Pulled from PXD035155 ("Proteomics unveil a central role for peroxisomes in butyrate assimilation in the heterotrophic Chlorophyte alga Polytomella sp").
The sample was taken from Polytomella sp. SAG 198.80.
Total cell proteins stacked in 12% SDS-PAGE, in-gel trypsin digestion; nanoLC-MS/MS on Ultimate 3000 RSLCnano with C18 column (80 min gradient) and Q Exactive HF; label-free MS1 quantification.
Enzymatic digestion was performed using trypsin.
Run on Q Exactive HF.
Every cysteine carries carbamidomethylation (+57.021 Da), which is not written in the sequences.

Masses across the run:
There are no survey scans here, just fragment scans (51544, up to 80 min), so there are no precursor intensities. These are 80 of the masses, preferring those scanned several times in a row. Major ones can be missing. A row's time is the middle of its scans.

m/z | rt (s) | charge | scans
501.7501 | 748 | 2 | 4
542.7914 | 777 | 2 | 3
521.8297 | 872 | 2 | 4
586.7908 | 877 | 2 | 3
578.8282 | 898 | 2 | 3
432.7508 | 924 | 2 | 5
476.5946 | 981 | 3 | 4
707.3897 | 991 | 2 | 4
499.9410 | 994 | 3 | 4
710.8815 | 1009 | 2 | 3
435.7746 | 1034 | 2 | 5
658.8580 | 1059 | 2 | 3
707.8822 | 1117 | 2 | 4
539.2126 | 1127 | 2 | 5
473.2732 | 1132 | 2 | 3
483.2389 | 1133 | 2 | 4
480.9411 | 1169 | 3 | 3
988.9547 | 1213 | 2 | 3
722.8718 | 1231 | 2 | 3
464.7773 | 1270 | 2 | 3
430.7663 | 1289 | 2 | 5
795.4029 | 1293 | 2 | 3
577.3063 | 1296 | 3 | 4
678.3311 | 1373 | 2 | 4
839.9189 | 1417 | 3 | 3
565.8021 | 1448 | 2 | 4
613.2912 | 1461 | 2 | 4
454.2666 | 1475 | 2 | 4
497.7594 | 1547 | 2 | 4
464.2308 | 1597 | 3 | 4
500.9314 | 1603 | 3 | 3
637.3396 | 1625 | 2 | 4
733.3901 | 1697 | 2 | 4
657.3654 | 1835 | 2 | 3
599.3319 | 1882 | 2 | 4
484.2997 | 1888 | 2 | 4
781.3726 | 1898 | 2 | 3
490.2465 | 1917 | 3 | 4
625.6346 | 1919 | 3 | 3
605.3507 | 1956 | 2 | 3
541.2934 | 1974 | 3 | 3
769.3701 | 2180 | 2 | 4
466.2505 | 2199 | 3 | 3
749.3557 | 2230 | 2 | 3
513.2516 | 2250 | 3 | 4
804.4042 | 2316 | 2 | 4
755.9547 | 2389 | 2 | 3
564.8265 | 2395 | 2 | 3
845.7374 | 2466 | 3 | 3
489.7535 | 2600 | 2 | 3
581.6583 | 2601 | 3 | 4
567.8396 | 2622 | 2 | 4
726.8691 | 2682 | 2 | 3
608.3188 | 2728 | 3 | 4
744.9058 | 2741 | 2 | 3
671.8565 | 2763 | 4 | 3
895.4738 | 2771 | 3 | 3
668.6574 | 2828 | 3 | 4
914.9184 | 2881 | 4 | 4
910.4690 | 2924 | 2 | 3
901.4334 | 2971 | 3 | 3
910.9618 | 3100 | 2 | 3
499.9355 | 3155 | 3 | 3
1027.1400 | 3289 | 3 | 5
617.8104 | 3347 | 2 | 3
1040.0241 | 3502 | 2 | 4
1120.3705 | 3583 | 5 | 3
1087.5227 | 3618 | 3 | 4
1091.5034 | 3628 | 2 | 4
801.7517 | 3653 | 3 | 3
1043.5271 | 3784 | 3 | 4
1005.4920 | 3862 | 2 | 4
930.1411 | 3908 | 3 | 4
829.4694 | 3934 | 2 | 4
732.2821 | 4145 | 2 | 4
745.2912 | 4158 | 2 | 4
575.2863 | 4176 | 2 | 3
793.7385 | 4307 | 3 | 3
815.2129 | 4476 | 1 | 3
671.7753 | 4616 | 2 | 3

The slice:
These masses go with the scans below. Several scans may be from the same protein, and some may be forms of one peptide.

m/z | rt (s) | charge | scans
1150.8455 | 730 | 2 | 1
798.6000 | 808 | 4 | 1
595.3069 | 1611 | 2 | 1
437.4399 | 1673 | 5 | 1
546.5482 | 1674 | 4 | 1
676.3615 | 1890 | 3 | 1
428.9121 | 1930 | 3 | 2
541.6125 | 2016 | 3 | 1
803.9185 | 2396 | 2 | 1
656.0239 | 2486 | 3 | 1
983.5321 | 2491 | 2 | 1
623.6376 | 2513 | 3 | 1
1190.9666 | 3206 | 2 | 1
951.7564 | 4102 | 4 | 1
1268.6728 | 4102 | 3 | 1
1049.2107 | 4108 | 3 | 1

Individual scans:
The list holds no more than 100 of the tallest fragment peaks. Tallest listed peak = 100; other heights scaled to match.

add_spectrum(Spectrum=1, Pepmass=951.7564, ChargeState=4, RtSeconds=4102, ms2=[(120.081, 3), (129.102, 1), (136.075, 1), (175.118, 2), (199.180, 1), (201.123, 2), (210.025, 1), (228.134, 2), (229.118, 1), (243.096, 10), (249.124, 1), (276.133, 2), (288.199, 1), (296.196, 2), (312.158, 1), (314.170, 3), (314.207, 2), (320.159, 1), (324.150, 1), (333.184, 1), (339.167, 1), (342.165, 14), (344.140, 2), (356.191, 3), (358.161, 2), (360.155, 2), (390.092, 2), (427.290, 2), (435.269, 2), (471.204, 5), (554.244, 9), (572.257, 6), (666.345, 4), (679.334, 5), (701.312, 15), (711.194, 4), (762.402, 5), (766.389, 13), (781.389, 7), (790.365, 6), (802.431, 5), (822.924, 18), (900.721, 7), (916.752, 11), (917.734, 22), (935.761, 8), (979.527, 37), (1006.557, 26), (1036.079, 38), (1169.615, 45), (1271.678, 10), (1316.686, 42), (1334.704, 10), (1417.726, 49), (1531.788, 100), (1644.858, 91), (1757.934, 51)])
Sequence: [Acetyl]-AEVETFAFQAEINQLLSLIINTFYSNKEIFLR, very strong, 99%
Identified fragments: 120.08 F immonium, 136.08 Y immonium, 175.12 y1, 201.12 internal LS, 228.13 internal IN, 229.12 internal EV, 243.10 b2, 276.13 internal FQ, 288.20 y2, 296.20 internal LLS-H2O, 314.17 a3, 314.21 internal LLS, 320.16 internal TFA, 324.15 b3-H2O, 342.17 b3, 356.19 internal INQ, 427.29 internal LLSL, 435.27 y3, 471.20 b4, 554.24 b5-H2O, 572.26 b5, 701.31 b6-H2O, 766.39 y12++, 790.37 b7, 822.92 y13++, 979.53 y16++, 1006.56 y8, 1036.08 y17++, 1169.62 y9, 1316.69 y10, 1334.70 y22++, 1417.73 y11, 1531.79 y12, 1644.86 y13, 1757.93 y14

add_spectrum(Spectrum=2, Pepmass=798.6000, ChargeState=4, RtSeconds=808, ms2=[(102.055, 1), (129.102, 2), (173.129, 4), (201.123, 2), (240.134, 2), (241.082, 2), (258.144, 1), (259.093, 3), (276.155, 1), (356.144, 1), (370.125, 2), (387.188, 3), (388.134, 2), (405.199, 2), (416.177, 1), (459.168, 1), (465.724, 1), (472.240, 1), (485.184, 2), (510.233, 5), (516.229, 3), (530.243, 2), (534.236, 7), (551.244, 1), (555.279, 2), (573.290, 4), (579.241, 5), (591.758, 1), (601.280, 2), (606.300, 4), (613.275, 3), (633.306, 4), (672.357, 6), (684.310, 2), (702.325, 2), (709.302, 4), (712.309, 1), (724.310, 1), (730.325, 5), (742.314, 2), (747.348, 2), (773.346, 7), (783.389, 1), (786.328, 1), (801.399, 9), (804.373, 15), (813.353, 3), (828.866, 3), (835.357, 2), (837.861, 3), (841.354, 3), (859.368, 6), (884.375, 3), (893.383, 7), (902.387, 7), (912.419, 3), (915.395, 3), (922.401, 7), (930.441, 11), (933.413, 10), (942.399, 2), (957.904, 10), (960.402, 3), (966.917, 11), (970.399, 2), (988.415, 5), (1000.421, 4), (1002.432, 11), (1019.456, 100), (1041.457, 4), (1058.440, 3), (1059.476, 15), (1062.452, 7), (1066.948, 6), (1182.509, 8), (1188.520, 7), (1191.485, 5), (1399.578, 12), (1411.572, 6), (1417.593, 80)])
Sequence: TVDKEVEEEEAEEEKPEEEEGNVEEEK, very strong, 99%
Identified fragments: 102.06 E immonium, 129.10 y1-H2O, 173.13 a2, 201.12 b2, 241.08 internal EE-H2O, 258.14 y2-H2O, 259.09 internal EE, 276.16 y2, 356.14 internal PEE, 370.13 internal EEE-H2O, 387.19 y3-H2O, 388.13 internal EEE, 405.20 y3, 459.17 internal EEEA, 465.72 b8++, 472.24 internal VDKE, 485.18 internal PEEE, 516.23 y4-H2O, 530.24 b9++, 534.24 y4, 555.28 b5-H2O, 573.29 b5, 633.31 y5, 672.36 b6, 709.30 y12++, 730.33 y6-NH3, 747.35 y6, 773.35 y13++, 783.39 b7-H2O, 801.40 b7, 804.37 y7, 828.87 y14-H2O++, 837.86 y14++, 893.38 y15-H2O++, 902.39 y15++, 912.42 b8-H2O, 915.40 y8-H2O, 930.44 b8, 933.41 y8, 957.90 y16-H2O++, 966.92 y16++, 1002.43 y17++, 1041.46 b9-H2O, 1058.44 y18-NH3++, 1059.48 b9, 1062.45 y9, 1066.95 y18++, 1188.52 b10, 1191.49 y10, 1399.58 y12-H2O, 1417.59 y12
Probably mixed in: SVDNYPSNDCLGTR/2 at m/z 799.35, with 416.18 b4, 579.24 b5, 606.30 y5, 922.40 y8, 1019.46 y9

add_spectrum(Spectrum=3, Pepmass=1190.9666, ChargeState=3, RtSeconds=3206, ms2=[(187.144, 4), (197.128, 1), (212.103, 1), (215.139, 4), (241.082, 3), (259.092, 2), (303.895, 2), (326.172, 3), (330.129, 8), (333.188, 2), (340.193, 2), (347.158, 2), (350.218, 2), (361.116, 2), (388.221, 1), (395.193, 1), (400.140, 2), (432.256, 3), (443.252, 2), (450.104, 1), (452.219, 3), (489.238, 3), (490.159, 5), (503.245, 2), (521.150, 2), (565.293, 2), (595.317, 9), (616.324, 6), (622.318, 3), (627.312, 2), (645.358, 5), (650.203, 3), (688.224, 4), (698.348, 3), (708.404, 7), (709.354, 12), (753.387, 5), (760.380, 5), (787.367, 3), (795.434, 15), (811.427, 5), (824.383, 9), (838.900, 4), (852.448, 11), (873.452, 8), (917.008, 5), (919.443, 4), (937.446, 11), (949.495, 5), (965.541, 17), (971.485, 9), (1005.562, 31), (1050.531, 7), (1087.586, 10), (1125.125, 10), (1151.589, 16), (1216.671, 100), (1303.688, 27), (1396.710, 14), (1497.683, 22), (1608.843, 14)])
Sequence: TLLDSNPELYIHVIPNKAEGTLTLIDSGIGM[Oxidation]TK selected as M+1, strong, 90%
Identified fragments: 187.14 a2, 197.13 b2-H2O, 215.14 b2, 350.22 internal IHV, 388.22 y4-CH4SO, 395.19 y3, 443.25 b4, 452.22 y4, 503.25 internal PELY, 565.29 y5, 622.32 y6, 645.36 y7-CH4SO, 709.35 y7, 753.39 internal PELYIH, 760.38 y8-CH4SO, 824.38 y8, 919.44 y9-H2O, 965.54 b17-H2O++, 1050.53 y10, 1087.59 y21++, 1151.59 y11, 1396.71 b12, 1608.84 b14

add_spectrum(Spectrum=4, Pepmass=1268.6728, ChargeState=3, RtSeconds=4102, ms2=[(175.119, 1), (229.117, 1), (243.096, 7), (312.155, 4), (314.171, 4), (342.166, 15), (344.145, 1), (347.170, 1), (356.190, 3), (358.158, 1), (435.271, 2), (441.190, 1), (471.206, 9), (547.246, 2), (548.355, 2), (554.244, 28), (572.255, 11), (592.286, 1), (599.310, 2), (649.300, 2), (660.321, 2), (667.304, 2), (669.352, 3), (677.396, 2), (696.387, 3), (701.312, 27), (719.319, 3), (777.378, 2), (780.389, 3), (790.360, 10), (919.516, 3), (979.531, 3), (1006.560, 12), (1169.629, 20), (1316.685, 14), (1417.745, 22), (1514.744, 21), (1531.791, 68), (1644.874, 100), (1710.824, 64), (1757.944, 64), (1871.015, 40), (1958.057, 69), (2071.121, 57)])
Same neutral mass as scan 1, at another charge and at about the same time. The peaks in common include scan 1's y8, y9, y10, y11, y12, y13, y14 and y16++.
Sequence: [Acetyl]-AEVETFAFQAEINQLLSLIINTFYSNKEIFLR, very strong, 99%
Identified fragments: 175.12 y1, 229.12 internal EV, 243.10 b2, 314.17 a3, 342.17 b3, 347.17 internal AFQ, 356.19 internal INQ, 358.16 internal EVE, 435.27 y3, 471.21 b4, 548.36 y4, 554.24 b5-H2O, 572.26 b5, 677.40 y5, 701.31 b6-H2O, 719.32 b6, 790.36 b7, 979.53 y16++, 1006.56 y8, 1169.63 y9, 1316.69 y10, 1417.75 y11, 1514.74 y12-NH3, 1531.79 y12, 1644.87 y13, 1757.94 y14, 1871.02 y15, 1958.06 y16, 2071.12 y17

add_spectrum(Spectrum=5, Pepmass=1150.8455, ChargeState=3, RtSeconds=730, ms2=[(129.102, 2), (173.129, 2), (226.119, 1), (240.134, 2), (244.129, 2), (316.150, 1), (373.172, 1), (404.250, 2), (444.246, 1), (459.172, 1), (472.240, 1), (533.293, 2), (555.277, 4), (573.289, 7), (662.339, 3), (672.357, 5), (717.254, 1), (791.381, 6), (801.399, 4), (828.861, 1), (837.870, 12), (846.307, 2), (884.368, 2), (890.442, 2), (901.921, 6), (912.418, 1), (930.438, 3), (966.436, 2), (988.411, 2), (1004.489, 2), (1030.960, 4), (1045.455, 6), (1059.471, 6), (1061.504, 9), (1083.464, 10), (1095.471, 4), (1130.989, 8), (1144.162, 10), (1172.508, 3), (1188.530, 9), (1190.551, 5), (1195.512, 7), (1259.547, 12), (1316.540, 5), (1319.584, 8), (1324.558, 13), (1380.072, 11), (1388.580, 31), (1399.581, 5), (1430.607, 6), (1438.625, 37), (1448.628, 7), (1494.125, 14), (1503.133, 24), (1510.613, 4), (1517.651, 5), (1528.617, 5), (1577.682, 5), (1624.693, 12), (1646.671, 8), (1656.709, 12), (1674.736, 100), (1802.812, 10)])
Sequence: TVDKEVEEEEAEEEKPEEEEGNVEEEKEK selected as M+2, very strong, 99%
Identified fragments: 129.10 y1-H2O, 173.13 a2, 244.13 internal DK, 316.15 b3, 373.17 internal DKE, 404.25 y3, 444.25 b4, 459.17 internal EEEA, 472.24 internal VDKE, 533.29 y4, 555.28 b5-H2O, 573.29 b5, 662.34 y5, 672.36 b6, 791.38 y6, 801.40 b7, 828.86 y14-H2O++, 837.87 y14++, 890.44 y7, 901.92 y15++, 912.42 b8-H2O, 930.44 b8, 966.44 y16++, 1004.49 y8, 1030.96 y17++, 1059.47 b9, 1061.50 y9, 1083.46 y27+++, 1095.47 y18++, 1130.99 y19++, 1144.16 p-H2O+++, 1188.53 b10, 1190.55 y10, 1195.51 y20++, 1259.55 b11, 1319.58 y11, 1324.56 y22++, 1380.07 y23-H2O++, 1388.58 b12, 1430.61 y12-H2O, 1438.63 y24++, 1448.63 y12, 1494.13 y25-H2O++, 1503.13 y25++, 1517.65 b13, 1577.68 y13, 1624.69 y27++, 1646.67 b14, 1656.71 y14-H2O, 1674.74 y14, 1802.81 y15

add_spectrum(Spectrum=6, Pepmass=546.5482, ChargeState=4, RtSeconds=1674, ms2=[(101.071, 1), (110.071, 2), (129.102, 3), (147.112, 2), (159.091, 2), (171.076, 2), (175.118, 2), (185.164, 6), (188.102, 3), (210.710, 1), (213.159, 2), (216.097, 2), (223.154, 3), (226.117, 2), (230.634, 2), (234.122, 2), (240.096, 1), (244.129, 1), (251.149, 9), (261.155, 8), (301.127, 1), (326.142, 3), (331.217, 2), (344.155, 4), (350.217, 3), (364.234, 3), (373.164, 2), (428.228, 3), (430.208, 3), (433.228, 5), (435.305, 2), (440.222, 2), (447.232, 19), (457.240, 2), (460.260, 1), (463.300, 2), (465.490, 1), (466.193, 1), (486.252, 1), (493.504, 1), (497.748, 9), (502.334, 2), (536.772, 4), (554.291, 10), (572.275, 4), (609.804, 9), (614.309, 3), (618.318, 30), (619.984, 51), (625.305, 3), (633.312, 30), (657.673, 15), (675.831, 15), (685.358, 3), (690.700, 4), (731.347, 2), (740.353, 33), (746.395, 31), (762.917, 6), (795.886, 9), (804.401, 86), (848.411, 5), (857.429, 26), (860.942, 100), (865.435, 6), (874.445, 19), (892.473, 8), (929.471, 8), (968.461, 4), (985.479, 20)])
Sequence: IVLHLKEDQLEYLEERR, very strong, 99%
Identified fragments: 101.07 Q immonium, 110.07 H immonium, 175.12 y1, 185.16 a2, 213.16 b2, 223.15 internal LH-CO, 230.63 y3++, 251.15 internal LH, 331.22 y2, 350.22 internal VLH, 364.23 internal LHL, 433.23 y6++, 435.31 a4, 460.26 y3, 463.30 b4, 486.25 internal LKED, 497.75 y7++, 554.29 y8++, 572.28 y4-NH3, 609.80 y9-NH3++, 618.32 y9++, 619.98 y14+++, 657.67 y15+++, 675.83 y10++, 685.36 y5-NH3, 690.70 y16+++, 731.35 y11-H2O++, 740.35 y11++, 795.89 y12-NH3++, 804.40 y12++, 860.94 y13++, 929.47 y14++
Probably mixed in: NTQLWWNK/2 at m/z 545.27, with 147.11 y1, 216.10 b2, 261.16 y2, 344.16 b3, 447.23 y3, 457.24 b4, 633.31 y4, 746.40 y5

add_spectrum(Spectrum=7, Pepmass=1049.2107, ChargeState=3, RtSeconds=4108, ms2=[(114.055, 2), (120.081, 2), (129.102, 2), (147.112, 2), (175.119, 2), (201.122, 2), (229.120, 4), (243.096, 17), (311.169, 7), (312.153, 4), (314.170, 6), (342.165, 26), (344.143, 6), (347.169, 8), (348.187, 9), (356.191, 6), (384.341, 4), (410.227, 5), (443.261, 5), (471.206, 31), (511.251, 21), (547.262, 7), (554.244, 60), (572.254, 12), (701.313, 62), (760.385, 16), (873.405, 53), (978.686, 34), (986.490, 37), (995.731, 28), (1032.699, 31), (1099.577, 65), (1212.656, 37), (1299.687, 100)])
Relative to scan 1, the neutral mass is about 658.39 Da lighter. Recurring here: that scan's b2, b3, b4 and b5. Shifted by that mass: that scan's y12 to 873.41 (y7 here), y13 to 986.49 (y8 here).
Sequence: [Acetyl]-AEVETFAFQAEINQLLSLIINTFYSNK, very strong, 99%
Identified fragments: 114.06 b1, 120.08 F immonium, 129.10 y1-H2O, 147.11 y1, 201.12 internal LS, 229.12 internal EV, 243.10 b2, 314.17 a3, 342.17 b3, 347.17 internal AFQ, 348.19 y3, 356.19 internal INQ, 471.21 b4, 511.25 y4, 554.24 b5-H2O, 572.25 b5, 701.31 b6-H2O, 873.41 y7, 986.49 y8, 1099.58 y9, 1212.66 y10, 1299.69 y11

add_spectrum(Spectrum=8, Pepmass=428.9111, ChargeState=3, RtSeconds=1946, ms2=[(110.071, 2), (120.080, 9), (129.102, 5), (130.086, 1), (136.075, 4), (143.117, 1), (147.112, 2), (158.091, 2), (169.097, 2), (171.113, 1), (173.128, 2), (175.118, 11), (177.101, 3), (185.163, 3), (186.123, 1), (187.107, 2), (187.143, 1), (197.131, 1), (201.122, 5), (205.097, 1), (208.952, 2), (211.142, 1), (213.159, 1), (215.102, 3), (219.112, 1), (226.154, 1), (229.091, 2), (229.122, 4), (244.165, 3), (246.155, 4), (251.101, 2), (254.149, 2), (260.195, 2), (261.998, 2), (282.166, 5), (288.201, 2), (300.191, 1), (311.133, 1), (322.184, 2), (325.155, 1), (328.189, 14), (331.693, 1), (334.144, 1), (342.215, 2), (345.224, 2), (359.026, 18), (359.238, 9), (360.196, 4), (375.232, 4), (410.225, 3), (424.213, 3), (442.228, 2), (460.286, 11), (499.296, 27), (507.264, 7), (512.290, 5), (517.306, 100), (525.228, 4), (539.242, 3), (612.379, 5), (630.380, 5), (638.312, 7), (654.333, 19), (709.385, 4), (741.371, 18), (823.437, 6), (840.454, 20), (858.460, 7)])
Sequence: VDLVNNLGTIAR, very strong, 99%
Identified fragments: 143.12 internal LG-CO, 158.09 y1-NH3, 171.11 internal LG, 175.12 y1, 185.16 internal LV-CO, 187.11 a2, 213.16 internal LV, 215.10 b2, 229.09 internal NN, 246.16 y2, 300.19 a3, 328.19 b3, 342.22 y3-NH3, 359.24 y3, 442.23 internal DLVN, 460.29 y4, 499.30 y5-H2O, 517.31 y5, 612.38 y6-H2O, 638.31 b6-NH3

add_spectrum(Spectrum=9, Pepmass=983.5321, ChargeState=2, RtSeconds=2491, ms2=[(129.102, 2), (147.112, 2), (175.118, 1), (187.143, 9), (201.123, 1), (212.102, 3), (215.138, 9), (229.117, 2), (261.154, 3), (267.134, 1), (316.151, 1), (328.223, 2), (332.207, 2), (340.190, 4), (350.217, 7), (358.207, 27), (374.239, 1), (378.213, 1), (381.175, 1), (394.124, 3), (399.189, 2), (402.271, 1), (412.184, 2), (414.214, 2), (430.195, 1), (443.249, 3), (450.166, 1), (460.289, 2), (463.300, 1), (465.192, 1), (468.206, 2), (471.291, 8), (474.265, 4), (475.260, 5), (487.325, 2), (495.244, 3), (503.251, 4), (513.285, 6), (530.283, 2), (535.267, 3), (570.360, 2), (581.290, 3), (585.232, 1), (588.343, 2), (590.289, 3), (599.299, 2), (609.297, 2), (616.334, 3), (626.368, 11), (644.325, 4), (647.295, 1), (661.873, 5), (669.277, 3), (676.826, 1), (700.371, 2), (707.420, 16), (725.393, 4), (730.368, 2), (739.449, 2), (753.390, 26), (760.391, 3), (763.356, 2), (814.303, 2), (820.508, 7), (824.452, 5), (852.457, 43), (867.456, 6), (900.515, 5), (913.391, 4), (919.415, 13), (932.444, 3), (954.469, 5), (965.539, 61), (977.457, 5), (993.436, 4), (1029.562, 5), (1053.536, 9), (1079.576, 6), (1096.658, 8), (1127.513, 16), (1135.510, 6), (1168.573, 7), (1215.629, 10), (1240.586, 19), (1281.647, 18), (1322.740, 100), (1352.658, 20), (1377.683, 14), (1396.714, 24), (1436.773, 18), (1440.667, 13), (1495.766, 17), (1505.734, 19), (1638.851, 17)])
Sequence: TLLDSNPELYIHVIPNK, very strong, 99%
Identified fragments: 129.10 y1-H2O, 147.11 y1, 187.14 a2, 215.14 b2, 261.15 y2, 316.15 internal LDS, 328.22 b3, 350.22 internal IHV, 358.21 y3, 414.21 internal YIH, 430.20 internal LDSN, 443.25 b4, 463.30 internal IHVI, 471.29 y4, 503.25 internal PELY, 530.28 b5, 570.36 y5, 616.33 internal PELYI, 644.33 b6, 661.87 y11++, 707.42 y6, 753.39 internal PELYIH, 820.51 y7, 867.46 y15-H2O++, 1096.66 y9, 1322.74 y11, 1396.71 b12, 1436.77 y12, 1495.77 b13, 1638.85 y14

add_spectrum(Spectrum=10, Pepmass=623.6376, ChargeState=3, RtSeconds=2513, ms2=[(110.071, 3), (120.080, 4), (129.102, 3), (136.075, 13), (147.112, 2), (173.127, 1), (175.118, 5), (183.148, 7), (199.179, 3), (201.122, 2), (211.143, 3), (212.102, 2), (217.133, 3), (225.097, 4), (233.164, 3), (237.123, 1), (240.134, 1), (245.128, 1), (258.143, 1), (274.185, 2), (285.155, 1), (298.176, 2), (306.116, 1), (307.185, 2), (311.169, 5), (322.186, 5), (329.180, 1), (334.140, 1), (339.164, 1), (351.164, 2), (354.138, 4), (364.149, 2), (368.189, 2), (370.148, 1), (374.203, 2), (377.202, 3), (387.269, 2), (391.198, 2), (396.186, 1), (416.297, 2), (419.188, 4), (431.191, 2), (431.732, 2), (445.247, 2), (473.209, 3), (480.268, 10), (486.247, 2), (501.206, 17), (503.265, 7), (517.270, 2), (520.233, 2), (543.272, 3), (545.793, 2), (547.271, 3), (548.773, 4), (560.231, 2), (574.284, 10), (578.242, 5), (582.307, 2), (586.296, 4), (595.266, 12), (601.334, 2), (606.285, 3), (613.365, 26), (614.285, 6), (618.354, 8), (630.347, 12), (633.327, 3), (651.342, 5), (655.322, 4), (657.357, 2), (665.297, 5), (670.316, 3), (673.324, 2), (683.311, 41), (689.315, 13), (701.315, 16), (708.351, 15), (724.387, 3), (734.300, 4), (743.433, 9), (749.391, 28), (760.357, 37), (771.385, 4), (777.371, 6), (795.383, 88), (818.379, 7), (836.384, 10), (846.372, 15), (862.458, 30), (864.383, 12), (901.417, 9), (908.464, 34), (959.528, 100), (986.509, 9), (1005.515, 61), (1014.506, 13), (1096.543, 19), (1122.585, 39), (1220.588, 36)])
Sequence: HSEFISYPISLW[Dioxidation]TEK, strong, 90%
Identified fragments: 110.07 H immonium, 120.08 F immonium, 129.10 y1-H2O, 136.08 Y immonium, 147.11 y1, 173.13 internal IS-CO, 183.15 internal PI-CO, 201.12 internal IS, 211.14 internal PI, 225.10 b2, 258.14 y2-H2O, 298.18 internal PIS, 351.16 b6++, 354.14 b3, 364.15 internal SEF, 374.20 internal YPI, 377.20 y3, 419.19 internal SLW[Dioxidation], 473.21 a4, 501.21 b4, 503.27 y8++, 520.23 internal SLW[Dioxidation]T, 578.24 y4-NH3, 586.30 a5, 595.27 y4, 614.29 b5, 673.32 a6, 683.31 b6-H2O, 701.32 b6, 708.35 y5, 777.37 y6-H2O, 795.38 y6, 836.38 a7, 846.37 b7-H2O, 864.38 b7, 908.46 y7, 1005.52 y8

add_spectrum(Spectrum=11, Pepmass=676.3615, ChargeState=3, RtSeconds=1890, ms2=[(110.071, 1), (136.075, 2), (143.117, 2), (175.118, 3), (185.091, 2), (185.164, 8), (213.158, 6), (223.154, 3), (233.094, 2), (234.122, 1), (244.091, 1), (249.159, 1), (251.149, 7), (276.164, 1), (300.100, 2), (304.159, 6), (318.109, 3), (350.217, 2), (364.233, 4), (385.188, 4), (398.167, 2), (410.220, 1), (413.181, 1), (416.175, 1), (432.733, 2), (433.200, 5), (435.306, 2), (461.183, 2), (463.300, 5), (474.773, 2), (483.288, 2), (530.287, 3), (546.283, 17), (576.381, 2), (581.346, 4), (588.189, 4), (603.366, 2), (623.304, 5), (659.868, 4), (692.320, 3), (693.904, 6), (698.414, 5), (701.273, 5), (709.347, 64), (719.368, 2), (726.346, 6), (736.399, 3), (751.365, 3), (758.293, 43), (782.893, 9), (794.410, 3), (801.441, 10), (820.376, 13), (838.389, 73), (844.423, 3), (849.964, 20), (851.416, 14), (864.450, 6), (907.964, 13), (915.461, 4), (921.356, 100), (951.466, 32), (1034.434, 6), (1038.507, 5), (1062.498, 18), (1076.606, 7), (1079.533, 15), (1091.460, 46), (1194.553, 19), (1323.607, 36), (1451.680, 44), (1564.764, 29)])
Relative to scan 6, the neutral mass is about 156.10 Da lighter. Shared peaks include scan 6's b2, b4 and y1. Shifted by that mass, divided by the ion's charge: scan 6's y3 to 304.16 (y2 here), y12++ to 726.35 (y11++ here), y13++ to 782.89 (y12++ here), y14++ to 851.42 (y13++ here).
Sequence: IVLHLKEDQLEYLEER, very strong, 99%
Identified fragments: 110.07 H immonium, 136.08 Y immonium, 175.12 y1, 185.16 a2, 213.16 b2, 223.15 internal LH-CO, 244.09 internal DQ, 251.15 internal LH, 304.16 y2, 350.22 internal VLH, 364.23 internal LHL, 416.18 y3-NH3, 433.20 y3, 435.31 a4, 463.30 b4, 474.77 b8++, 530.29 b9-NH3++, 546.28 y4, 576.38 b5, 659.87 b11++, 692.32 y5-NH3, 709.35 y5, 726.35 y11++, 782.89 y12++, 820.38 y6-H2O, 838.39 y6, 851.42 y13++, 907.96 y14++, 951.47 y7, 1062.50 y8-NH3, 1076.61 b9, 1079.53 y8, 1194.55 y9, 1323.61 y10, 1451.68 y11, 1564.76 y12

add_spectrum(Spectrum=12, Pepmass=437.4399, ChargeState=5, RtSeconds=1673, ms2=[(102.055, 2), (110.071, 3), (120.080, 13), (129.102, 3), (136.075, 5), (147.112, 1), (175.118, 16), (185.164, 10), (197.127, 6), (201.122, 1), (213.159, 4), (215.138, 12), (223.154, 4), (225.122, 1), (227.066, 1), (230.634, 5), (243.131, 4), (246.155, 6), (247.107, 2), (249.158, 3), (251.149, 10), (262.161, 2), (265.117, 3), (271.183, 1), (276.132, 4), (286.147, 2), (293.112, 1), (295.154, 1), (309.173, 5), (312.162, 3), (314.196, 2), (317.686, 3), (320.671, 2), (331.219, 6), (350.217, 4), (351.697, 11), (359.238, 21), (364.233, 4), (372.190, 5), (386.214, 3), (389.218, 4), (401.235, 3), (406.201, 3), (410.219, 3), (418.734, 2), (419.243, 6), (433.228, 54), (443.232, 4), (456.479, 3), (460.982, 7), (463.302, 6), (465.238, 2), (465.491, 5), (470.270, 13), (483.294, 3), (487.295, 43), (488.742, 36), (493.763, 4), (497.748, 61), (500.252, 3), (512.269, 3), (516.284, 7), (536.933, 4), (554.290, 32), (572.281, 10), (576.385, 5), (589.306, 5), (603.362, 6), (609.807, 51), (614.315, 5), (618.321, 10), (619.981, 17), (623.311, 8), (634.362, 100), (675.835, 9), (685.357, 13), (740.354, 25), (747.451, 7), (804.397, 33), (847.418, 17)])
The same neutral mass as scan 6, in a different charge state and at about the same time. The peaks in common include that scan's y6++, y7++, y8++, y9++, y10++, y11++, y12++ and y14+++.
Sequence: IVLHLKEDQLEYLEERR, very strong, 99%
Identified fragments: 102.06 E immonium, 110.07 H immonium, 136.08 Y immonium, 175.12 y1, 185.16 a2, 213.16 b2, 215.14 internal LE-CO, 223.15 internal LH-CO, 225.12 internal LE-H2O, 230.63 y3++, 243.13 internal LE, 251.15 internal LH, 265.12 internal EY-CO, 286.15 y4-H2O++, 293.11 internal EY, 295.15 y4++, 314.20 y2-NH3, 331.22 y2, 350.22 internal VLH, 351.70 y5++, 364.23 internal LHL, 433.23 y6++, 443.23 y3-NH3, 463.30 b4, 488.74 y7-H2O++, 497.75 y7++, 554.29 y8++, 572.28 y4-NH3, 576.39 b5, 589.31 y4, 609.81 y9-NH3++, 618.32 y9++, 619.98 y14+++, 675.84 y10++, 685.36 y5-NH3, 740.35 y11++, 804.40 y12++

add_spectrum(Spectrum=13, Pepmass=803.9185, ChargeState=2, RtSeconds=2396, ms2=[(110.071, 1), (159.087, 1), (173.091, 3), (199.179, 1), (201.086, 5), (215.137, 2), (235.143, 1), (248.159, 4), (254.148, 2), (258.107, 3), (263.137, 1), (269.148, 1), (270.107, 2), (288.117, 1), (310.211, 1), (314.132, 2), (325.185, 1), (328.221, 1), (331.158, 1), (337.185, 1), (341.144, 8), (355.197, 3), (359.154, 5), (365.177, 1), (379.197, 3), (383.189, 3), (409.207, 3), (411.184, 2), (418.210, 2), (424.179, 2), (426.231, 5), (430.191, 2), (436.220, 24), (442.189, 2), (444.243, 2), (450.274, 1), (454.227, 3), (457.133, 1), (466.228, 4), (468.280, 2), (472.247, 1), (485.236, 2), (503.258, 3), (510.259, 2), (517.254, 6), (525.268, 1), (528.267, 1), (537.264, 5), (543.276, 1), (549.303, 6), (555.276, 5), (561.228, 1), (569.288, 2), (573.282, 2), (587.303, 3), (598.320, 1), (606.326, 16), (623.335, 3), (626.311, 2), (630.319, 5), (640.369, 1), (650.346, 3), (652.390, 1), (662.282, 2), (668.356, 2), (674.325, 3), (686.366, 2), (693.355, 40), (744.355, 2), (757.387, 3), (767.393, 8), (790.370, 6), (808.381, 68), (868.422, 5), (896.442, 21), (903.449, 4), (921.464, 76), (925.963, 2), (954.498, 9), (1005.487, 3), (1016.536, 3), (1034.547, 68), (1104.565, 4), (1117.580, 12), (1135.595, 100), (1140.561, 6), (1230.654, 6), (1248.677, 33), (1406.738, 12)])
Sequence: AEGTLTLIDSGIGMTK, very strong, 99%
Identified fragments: 173.09 a2, 201.09 b2, 215.14 internal TL, 248.16 y2, 258.11 b3, 270.11 internal EGT-H2O, 288.12 internal EGT, 310.21 internal LTL-H2O, 328.22 internal LTL, 331.16 a4, 341.14 b4-H2O, 359.15 b4, 379.20 y3, 418.21 y4-H2O, 436.22 y4, 454.23 b5-H2O, 549.30 y5, 555.28 b6-H2O, 573.28 b6, 606.33 y6, 668.36 b7-H2O, 686.37 b7, 693.36 y7, 790.37 y8-H2O, 808.38 y8, 903.45 y9-H2O, 921.46 y9, 1016.54 y10-H2O, 1034.55 y10, 1117.58 y11-H2O, 1135.60 y11, 1248.68 y12, 1406.74 y14

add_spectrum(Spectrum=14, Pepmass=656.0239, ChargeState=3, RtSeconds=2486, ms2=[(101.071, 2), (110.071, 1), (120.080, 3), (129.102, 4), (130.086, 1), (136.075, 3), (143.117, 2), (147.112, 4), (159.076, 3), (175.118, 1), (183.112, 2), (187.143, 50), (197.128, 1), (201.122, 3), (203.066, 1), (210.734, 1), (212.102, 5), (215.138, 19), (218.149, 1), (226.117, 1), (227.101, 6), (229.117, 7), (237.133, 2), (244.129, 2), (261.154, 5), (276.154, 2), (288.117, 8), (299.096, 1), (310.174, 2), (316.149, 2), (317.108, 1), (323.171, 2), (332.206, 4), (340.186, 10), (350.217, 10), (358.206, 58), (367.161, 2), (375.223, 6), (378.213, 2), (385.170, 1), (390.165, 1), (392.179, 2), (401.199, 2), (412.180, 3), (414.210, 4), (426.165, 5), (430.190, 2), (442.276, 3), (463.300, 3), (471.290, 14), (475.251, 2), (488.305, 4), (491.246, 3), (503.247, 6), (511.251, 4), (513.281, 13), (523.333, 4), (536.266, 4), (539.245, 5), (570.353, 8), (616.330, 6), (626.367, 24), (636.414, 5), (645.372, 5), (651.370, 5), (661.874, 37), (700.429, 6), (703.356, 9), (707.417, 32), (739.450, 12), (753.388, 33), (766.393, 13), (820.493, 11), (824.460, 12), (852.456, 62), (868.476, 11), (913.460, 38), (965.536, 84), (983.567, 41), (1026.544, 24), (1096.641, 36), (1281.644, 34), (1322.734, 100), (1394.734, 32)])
The same neutral mass as scan 9, in a different charge state and at about the same time. Recurring here: that scan's y3, y4, y5, y6, y7, y9, y11 and y11++.
Sequence: TLLDSNPELYIHVIPNK, very strong, 99%
Identified fragments: 110.07 H immonium, 129.10 y1-H2O, 130.09 y1-NH3, 136.08 Y immonium, 147.11 y1, 187.14 a2, 197.13 b2-H2O, 201.12 internal LD-CO, 203.07 internal DS, 212.10 internal NP, 215.14 b2, 227.10 internal PE, 229.12 internal LD, 237.13 internal HV, 244.13 y2-NH3, 261.15 y2, 299.10 internal DSN-H2O, 316.15 internal LDS, 317.11 internal DSN, 340.19 internal PEL, 350.22 internal IHV, 358.21 y3, 414.21 internal YIH, 430.19 internal LDSN, 463.30 internal IHVI, 471.29 y4, 503.25 internal PELY, 513.28 internal YIHV, 570.35 y5, 616.33 internal PELYI, 661.87 y11++, 707.42 y6, 753.39 internal PELYIH, 820.49 y7, 983.57 y8, 1096.64 y9, 1322.73 y11

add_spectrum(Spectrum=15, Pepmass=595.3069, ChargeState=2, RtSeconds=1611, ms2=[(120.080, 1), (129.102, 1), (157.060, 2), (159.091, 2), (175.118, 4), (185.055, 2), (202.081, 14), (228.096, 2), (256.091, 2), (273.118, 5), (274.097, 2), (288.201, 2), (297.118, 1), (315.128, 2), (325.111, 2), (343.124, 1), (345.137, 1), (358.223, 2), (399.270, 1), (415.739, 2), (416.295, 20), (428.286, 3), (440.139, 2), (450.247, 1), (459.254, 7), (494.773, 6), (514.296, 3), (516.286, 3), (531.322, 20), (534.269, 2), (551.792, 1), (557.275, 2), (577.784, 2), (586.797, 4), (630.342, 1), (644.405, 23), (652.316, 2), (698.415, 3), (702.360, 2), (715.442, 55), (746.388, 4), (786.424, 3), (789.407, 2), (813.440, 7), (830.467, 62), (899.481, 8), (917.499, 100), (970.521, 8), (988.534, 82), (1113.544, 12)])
Sequence: SNASDAIDKIR, moderate, 65%; or SNASDALDKIR, very weak, 35%
The sequence fits with Ile and with Leu.
Identified fragments (best match): 175.12 y1, 185.06 b2-NH3, 202.08 b2, 256.09 b3-NH3, 273.12 b3, 288.20 y2, 343.12 b4-NH3, 345.14 internal ASDA, 358.22 y6++, 399.27 y3-NH3, 415.74 y7++, 416.30 y3, 450.25 y8-H2O++, 459.25 y8++, 494.77 y9++, 514.30 y4-NH3, 531.32 y4, 551.79 y10++, 586.80 p-NH3++, 644.41 y5, 698.42 y6-NH3, 715.44 y6, 813.44 y7-NH3, 830.47 y7, 899.48 y8-H2O, 917.50 y8, 970.52 y9-H2O, 988.53 y9

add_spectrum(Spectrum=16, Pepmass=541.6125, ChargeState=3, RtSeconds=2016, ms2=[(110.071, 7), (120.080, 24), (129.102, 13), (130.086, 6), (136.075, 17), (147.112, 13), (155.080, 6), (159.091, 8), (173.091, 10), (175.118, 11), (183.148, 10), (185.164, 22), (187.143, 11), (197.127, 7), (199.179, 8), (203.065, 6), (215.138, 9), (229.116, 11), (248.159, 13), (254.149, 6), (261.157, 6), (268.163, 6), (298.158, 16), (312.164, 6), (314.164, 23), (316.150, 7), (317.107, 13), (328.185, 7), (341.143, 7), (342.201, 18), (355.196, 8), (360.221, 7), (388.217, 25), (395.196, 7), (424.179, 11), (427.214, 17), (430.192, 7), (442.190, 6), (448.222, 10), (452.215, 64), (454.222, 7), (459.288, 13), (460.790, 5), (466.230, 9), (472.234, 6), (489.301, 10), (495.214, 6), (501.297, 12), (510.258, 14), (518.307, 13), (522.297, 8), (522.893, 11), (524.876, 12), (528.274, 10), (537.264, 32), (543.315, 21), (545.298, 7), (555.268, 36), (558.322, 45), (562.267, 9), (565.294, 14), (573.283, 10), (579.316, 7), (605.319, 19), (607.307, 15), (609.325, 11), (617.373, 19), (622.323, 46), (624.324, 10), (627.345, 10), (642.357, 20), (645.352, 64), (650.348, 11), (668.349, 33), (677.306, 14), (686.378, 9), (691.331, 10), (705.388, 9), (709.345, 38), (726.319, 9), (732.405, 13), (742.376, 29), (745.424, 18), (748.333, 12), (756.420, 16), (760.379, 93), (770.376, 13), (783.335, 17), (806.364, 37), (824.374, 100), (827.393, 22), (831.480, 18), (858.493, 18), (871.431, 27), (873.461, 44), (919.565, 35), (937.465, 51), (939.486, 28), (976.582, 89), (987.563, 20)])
Against scan 13, this peptide measures about 15.99 Da heavier. Recurring here: that scan's b6, b7 and y2. Moved by the same mass: that scan's y3 to 395.20, y4 to 452.22, y5 to 565.29, y6 to 622.32, y7 to 709.35.
Sequence: AEGTLTLIDSGIGM[Oxidation]TK, very strong, 99%
Identified fragments: 129.10 y1-H2O, 130.09 y1-NH3, 147.11 y1, 173.09 a2, 248.16 y2, 316.15 internal IDS, 341.14 b4-H2O, 342.20 internal LID, 388.22 y4-CH4SO, 395.20 y3, 452.22 y4, 454.22 b5-H2O, 472.23 b5, 501.30 y5-CH4SO, 555.27 b6-H2O, 558.32 y6-CH4SO, 565.29 y5, 573.28 b6, 622.32 y6, 624.32 y12-NH3++, 645.35 y7-CH4SO, 668.35 b7-H2O, 686.38 b7, 691.33 y7-H2O, 709.35 y7, 760.38 y8-CH4SO, 806.36 y8-H2O, 824.37 y8, 873.46 y9-CH4SO, 937.47 y9

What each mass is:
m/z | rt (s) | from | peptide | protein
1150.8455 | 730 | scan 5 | TVDKEVEEEEAEEEKPEEEEGNVEEEKEK selected as M+2 | Histidine kinase/HSP90-like ATPase domain-containing protein (A0A7S0YC02)
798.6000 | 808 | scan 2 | TVDKEVEEEEAEEEKPEEEEGNVEEEK | Histidine kinase/HSP90-like ATPase domain-containing protein (A0A7S0YC02)
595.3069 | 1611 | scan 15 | SNASDAIDKIR (I or L uncertain) | Histidine kinase/HSP90-like ATPase domain-containing protein (A0A7S0YC02)
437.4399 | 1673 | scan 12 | IVLHLKEDQLEYLEERR | Histidine kinase/HSP90-like ATPase domain-containing protein (A0A7S0YC02)
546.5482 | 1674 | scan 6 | IVLHLKEDQLEYLEERR | Histidine kinase/HSP90-like ATPase domain-containing protein (A0A7S0YC02)
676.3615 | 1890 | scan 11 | IVLHLKEDQLEYLEER | Histidine kinase/HSP90-like ATPase domain-containing protein (A0A7S0YC02)
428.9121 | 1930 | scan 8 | VDLVNNLGTIAR | Histidine kinase/HSP90-like ATPase domain-containing protein (A0A7S0YC02)
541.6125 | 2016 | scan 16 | AEGTLTLIDSGIGM[Oxidation]TK | Histidine kinase/HSP90-like ATPase domain-containing protein (A0A7S0YC02)
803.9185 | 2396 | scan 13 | AEGTLTLIDSGIGMTK | Histidine kinase/HSP90-like ATPase domain-containing protein (A0A7S0YC02)
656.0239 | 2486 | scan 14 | TLLDSNPELYIHVIPNK | Histidine kinase/HSP90-like ATPase domain-containing protein (A0A7S0YC02)
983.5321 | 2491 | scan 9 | TLLDSNPELYIHVIPNK | Histidine kinase/HSP90-like ATPase domain-containing protein (A0A7S0YC02)
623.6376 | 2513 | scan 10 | HSEFISYPISLW[Dioxidation]TEK | Histidine kinase/HSP90-like ATPase domain-containing protein (A0A7S0YC02)
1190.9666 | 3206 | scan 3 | TLLDSNPELYIHVIPNKAEGTLTLIDSGIGM[Oxidation]TK selected as M+1 | Histidine kinase/HSP90-like ATPase domain-containing protein (A0A7S0YC02)
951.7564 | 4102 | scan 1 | [Acetyl]-AEVETFAFQAEINQLLSLIINTFYSNKEIFLR | Histidine kinase/HSP90-like ATPase domain-containing protein (A0A7S0YC02)
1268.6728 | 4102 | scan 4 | [Acetyl]-AEVETFAFQAEINQLLSLIINTFYSNKEIFLR | Histidine kinase/HSP90-like ATPase domain-containing protein (A0A7S0YC02)
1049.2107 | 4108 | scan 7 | [Acetyl]-AEVETFAFQAEINQLLSLIINTFYSNK | Histidine kinase/HSP90-like ATPase domain-containing protein (A0A7S0YC02)

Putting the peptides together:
- Scans 1, 2, 3, 4, 5, 6, 7, 8, 9, 10, 11, 12, 13, 14, 15 and 16: 12 peptides of Histidine kinase/HSP90-like ATPase domain-containing protein (PPAR00522_LOCUS4329, A0A7S0YC02, Polytomella parva). These scans cover residues 2-33, 37-47, 55-99, 174-190 and 198-241 of its 699 residues.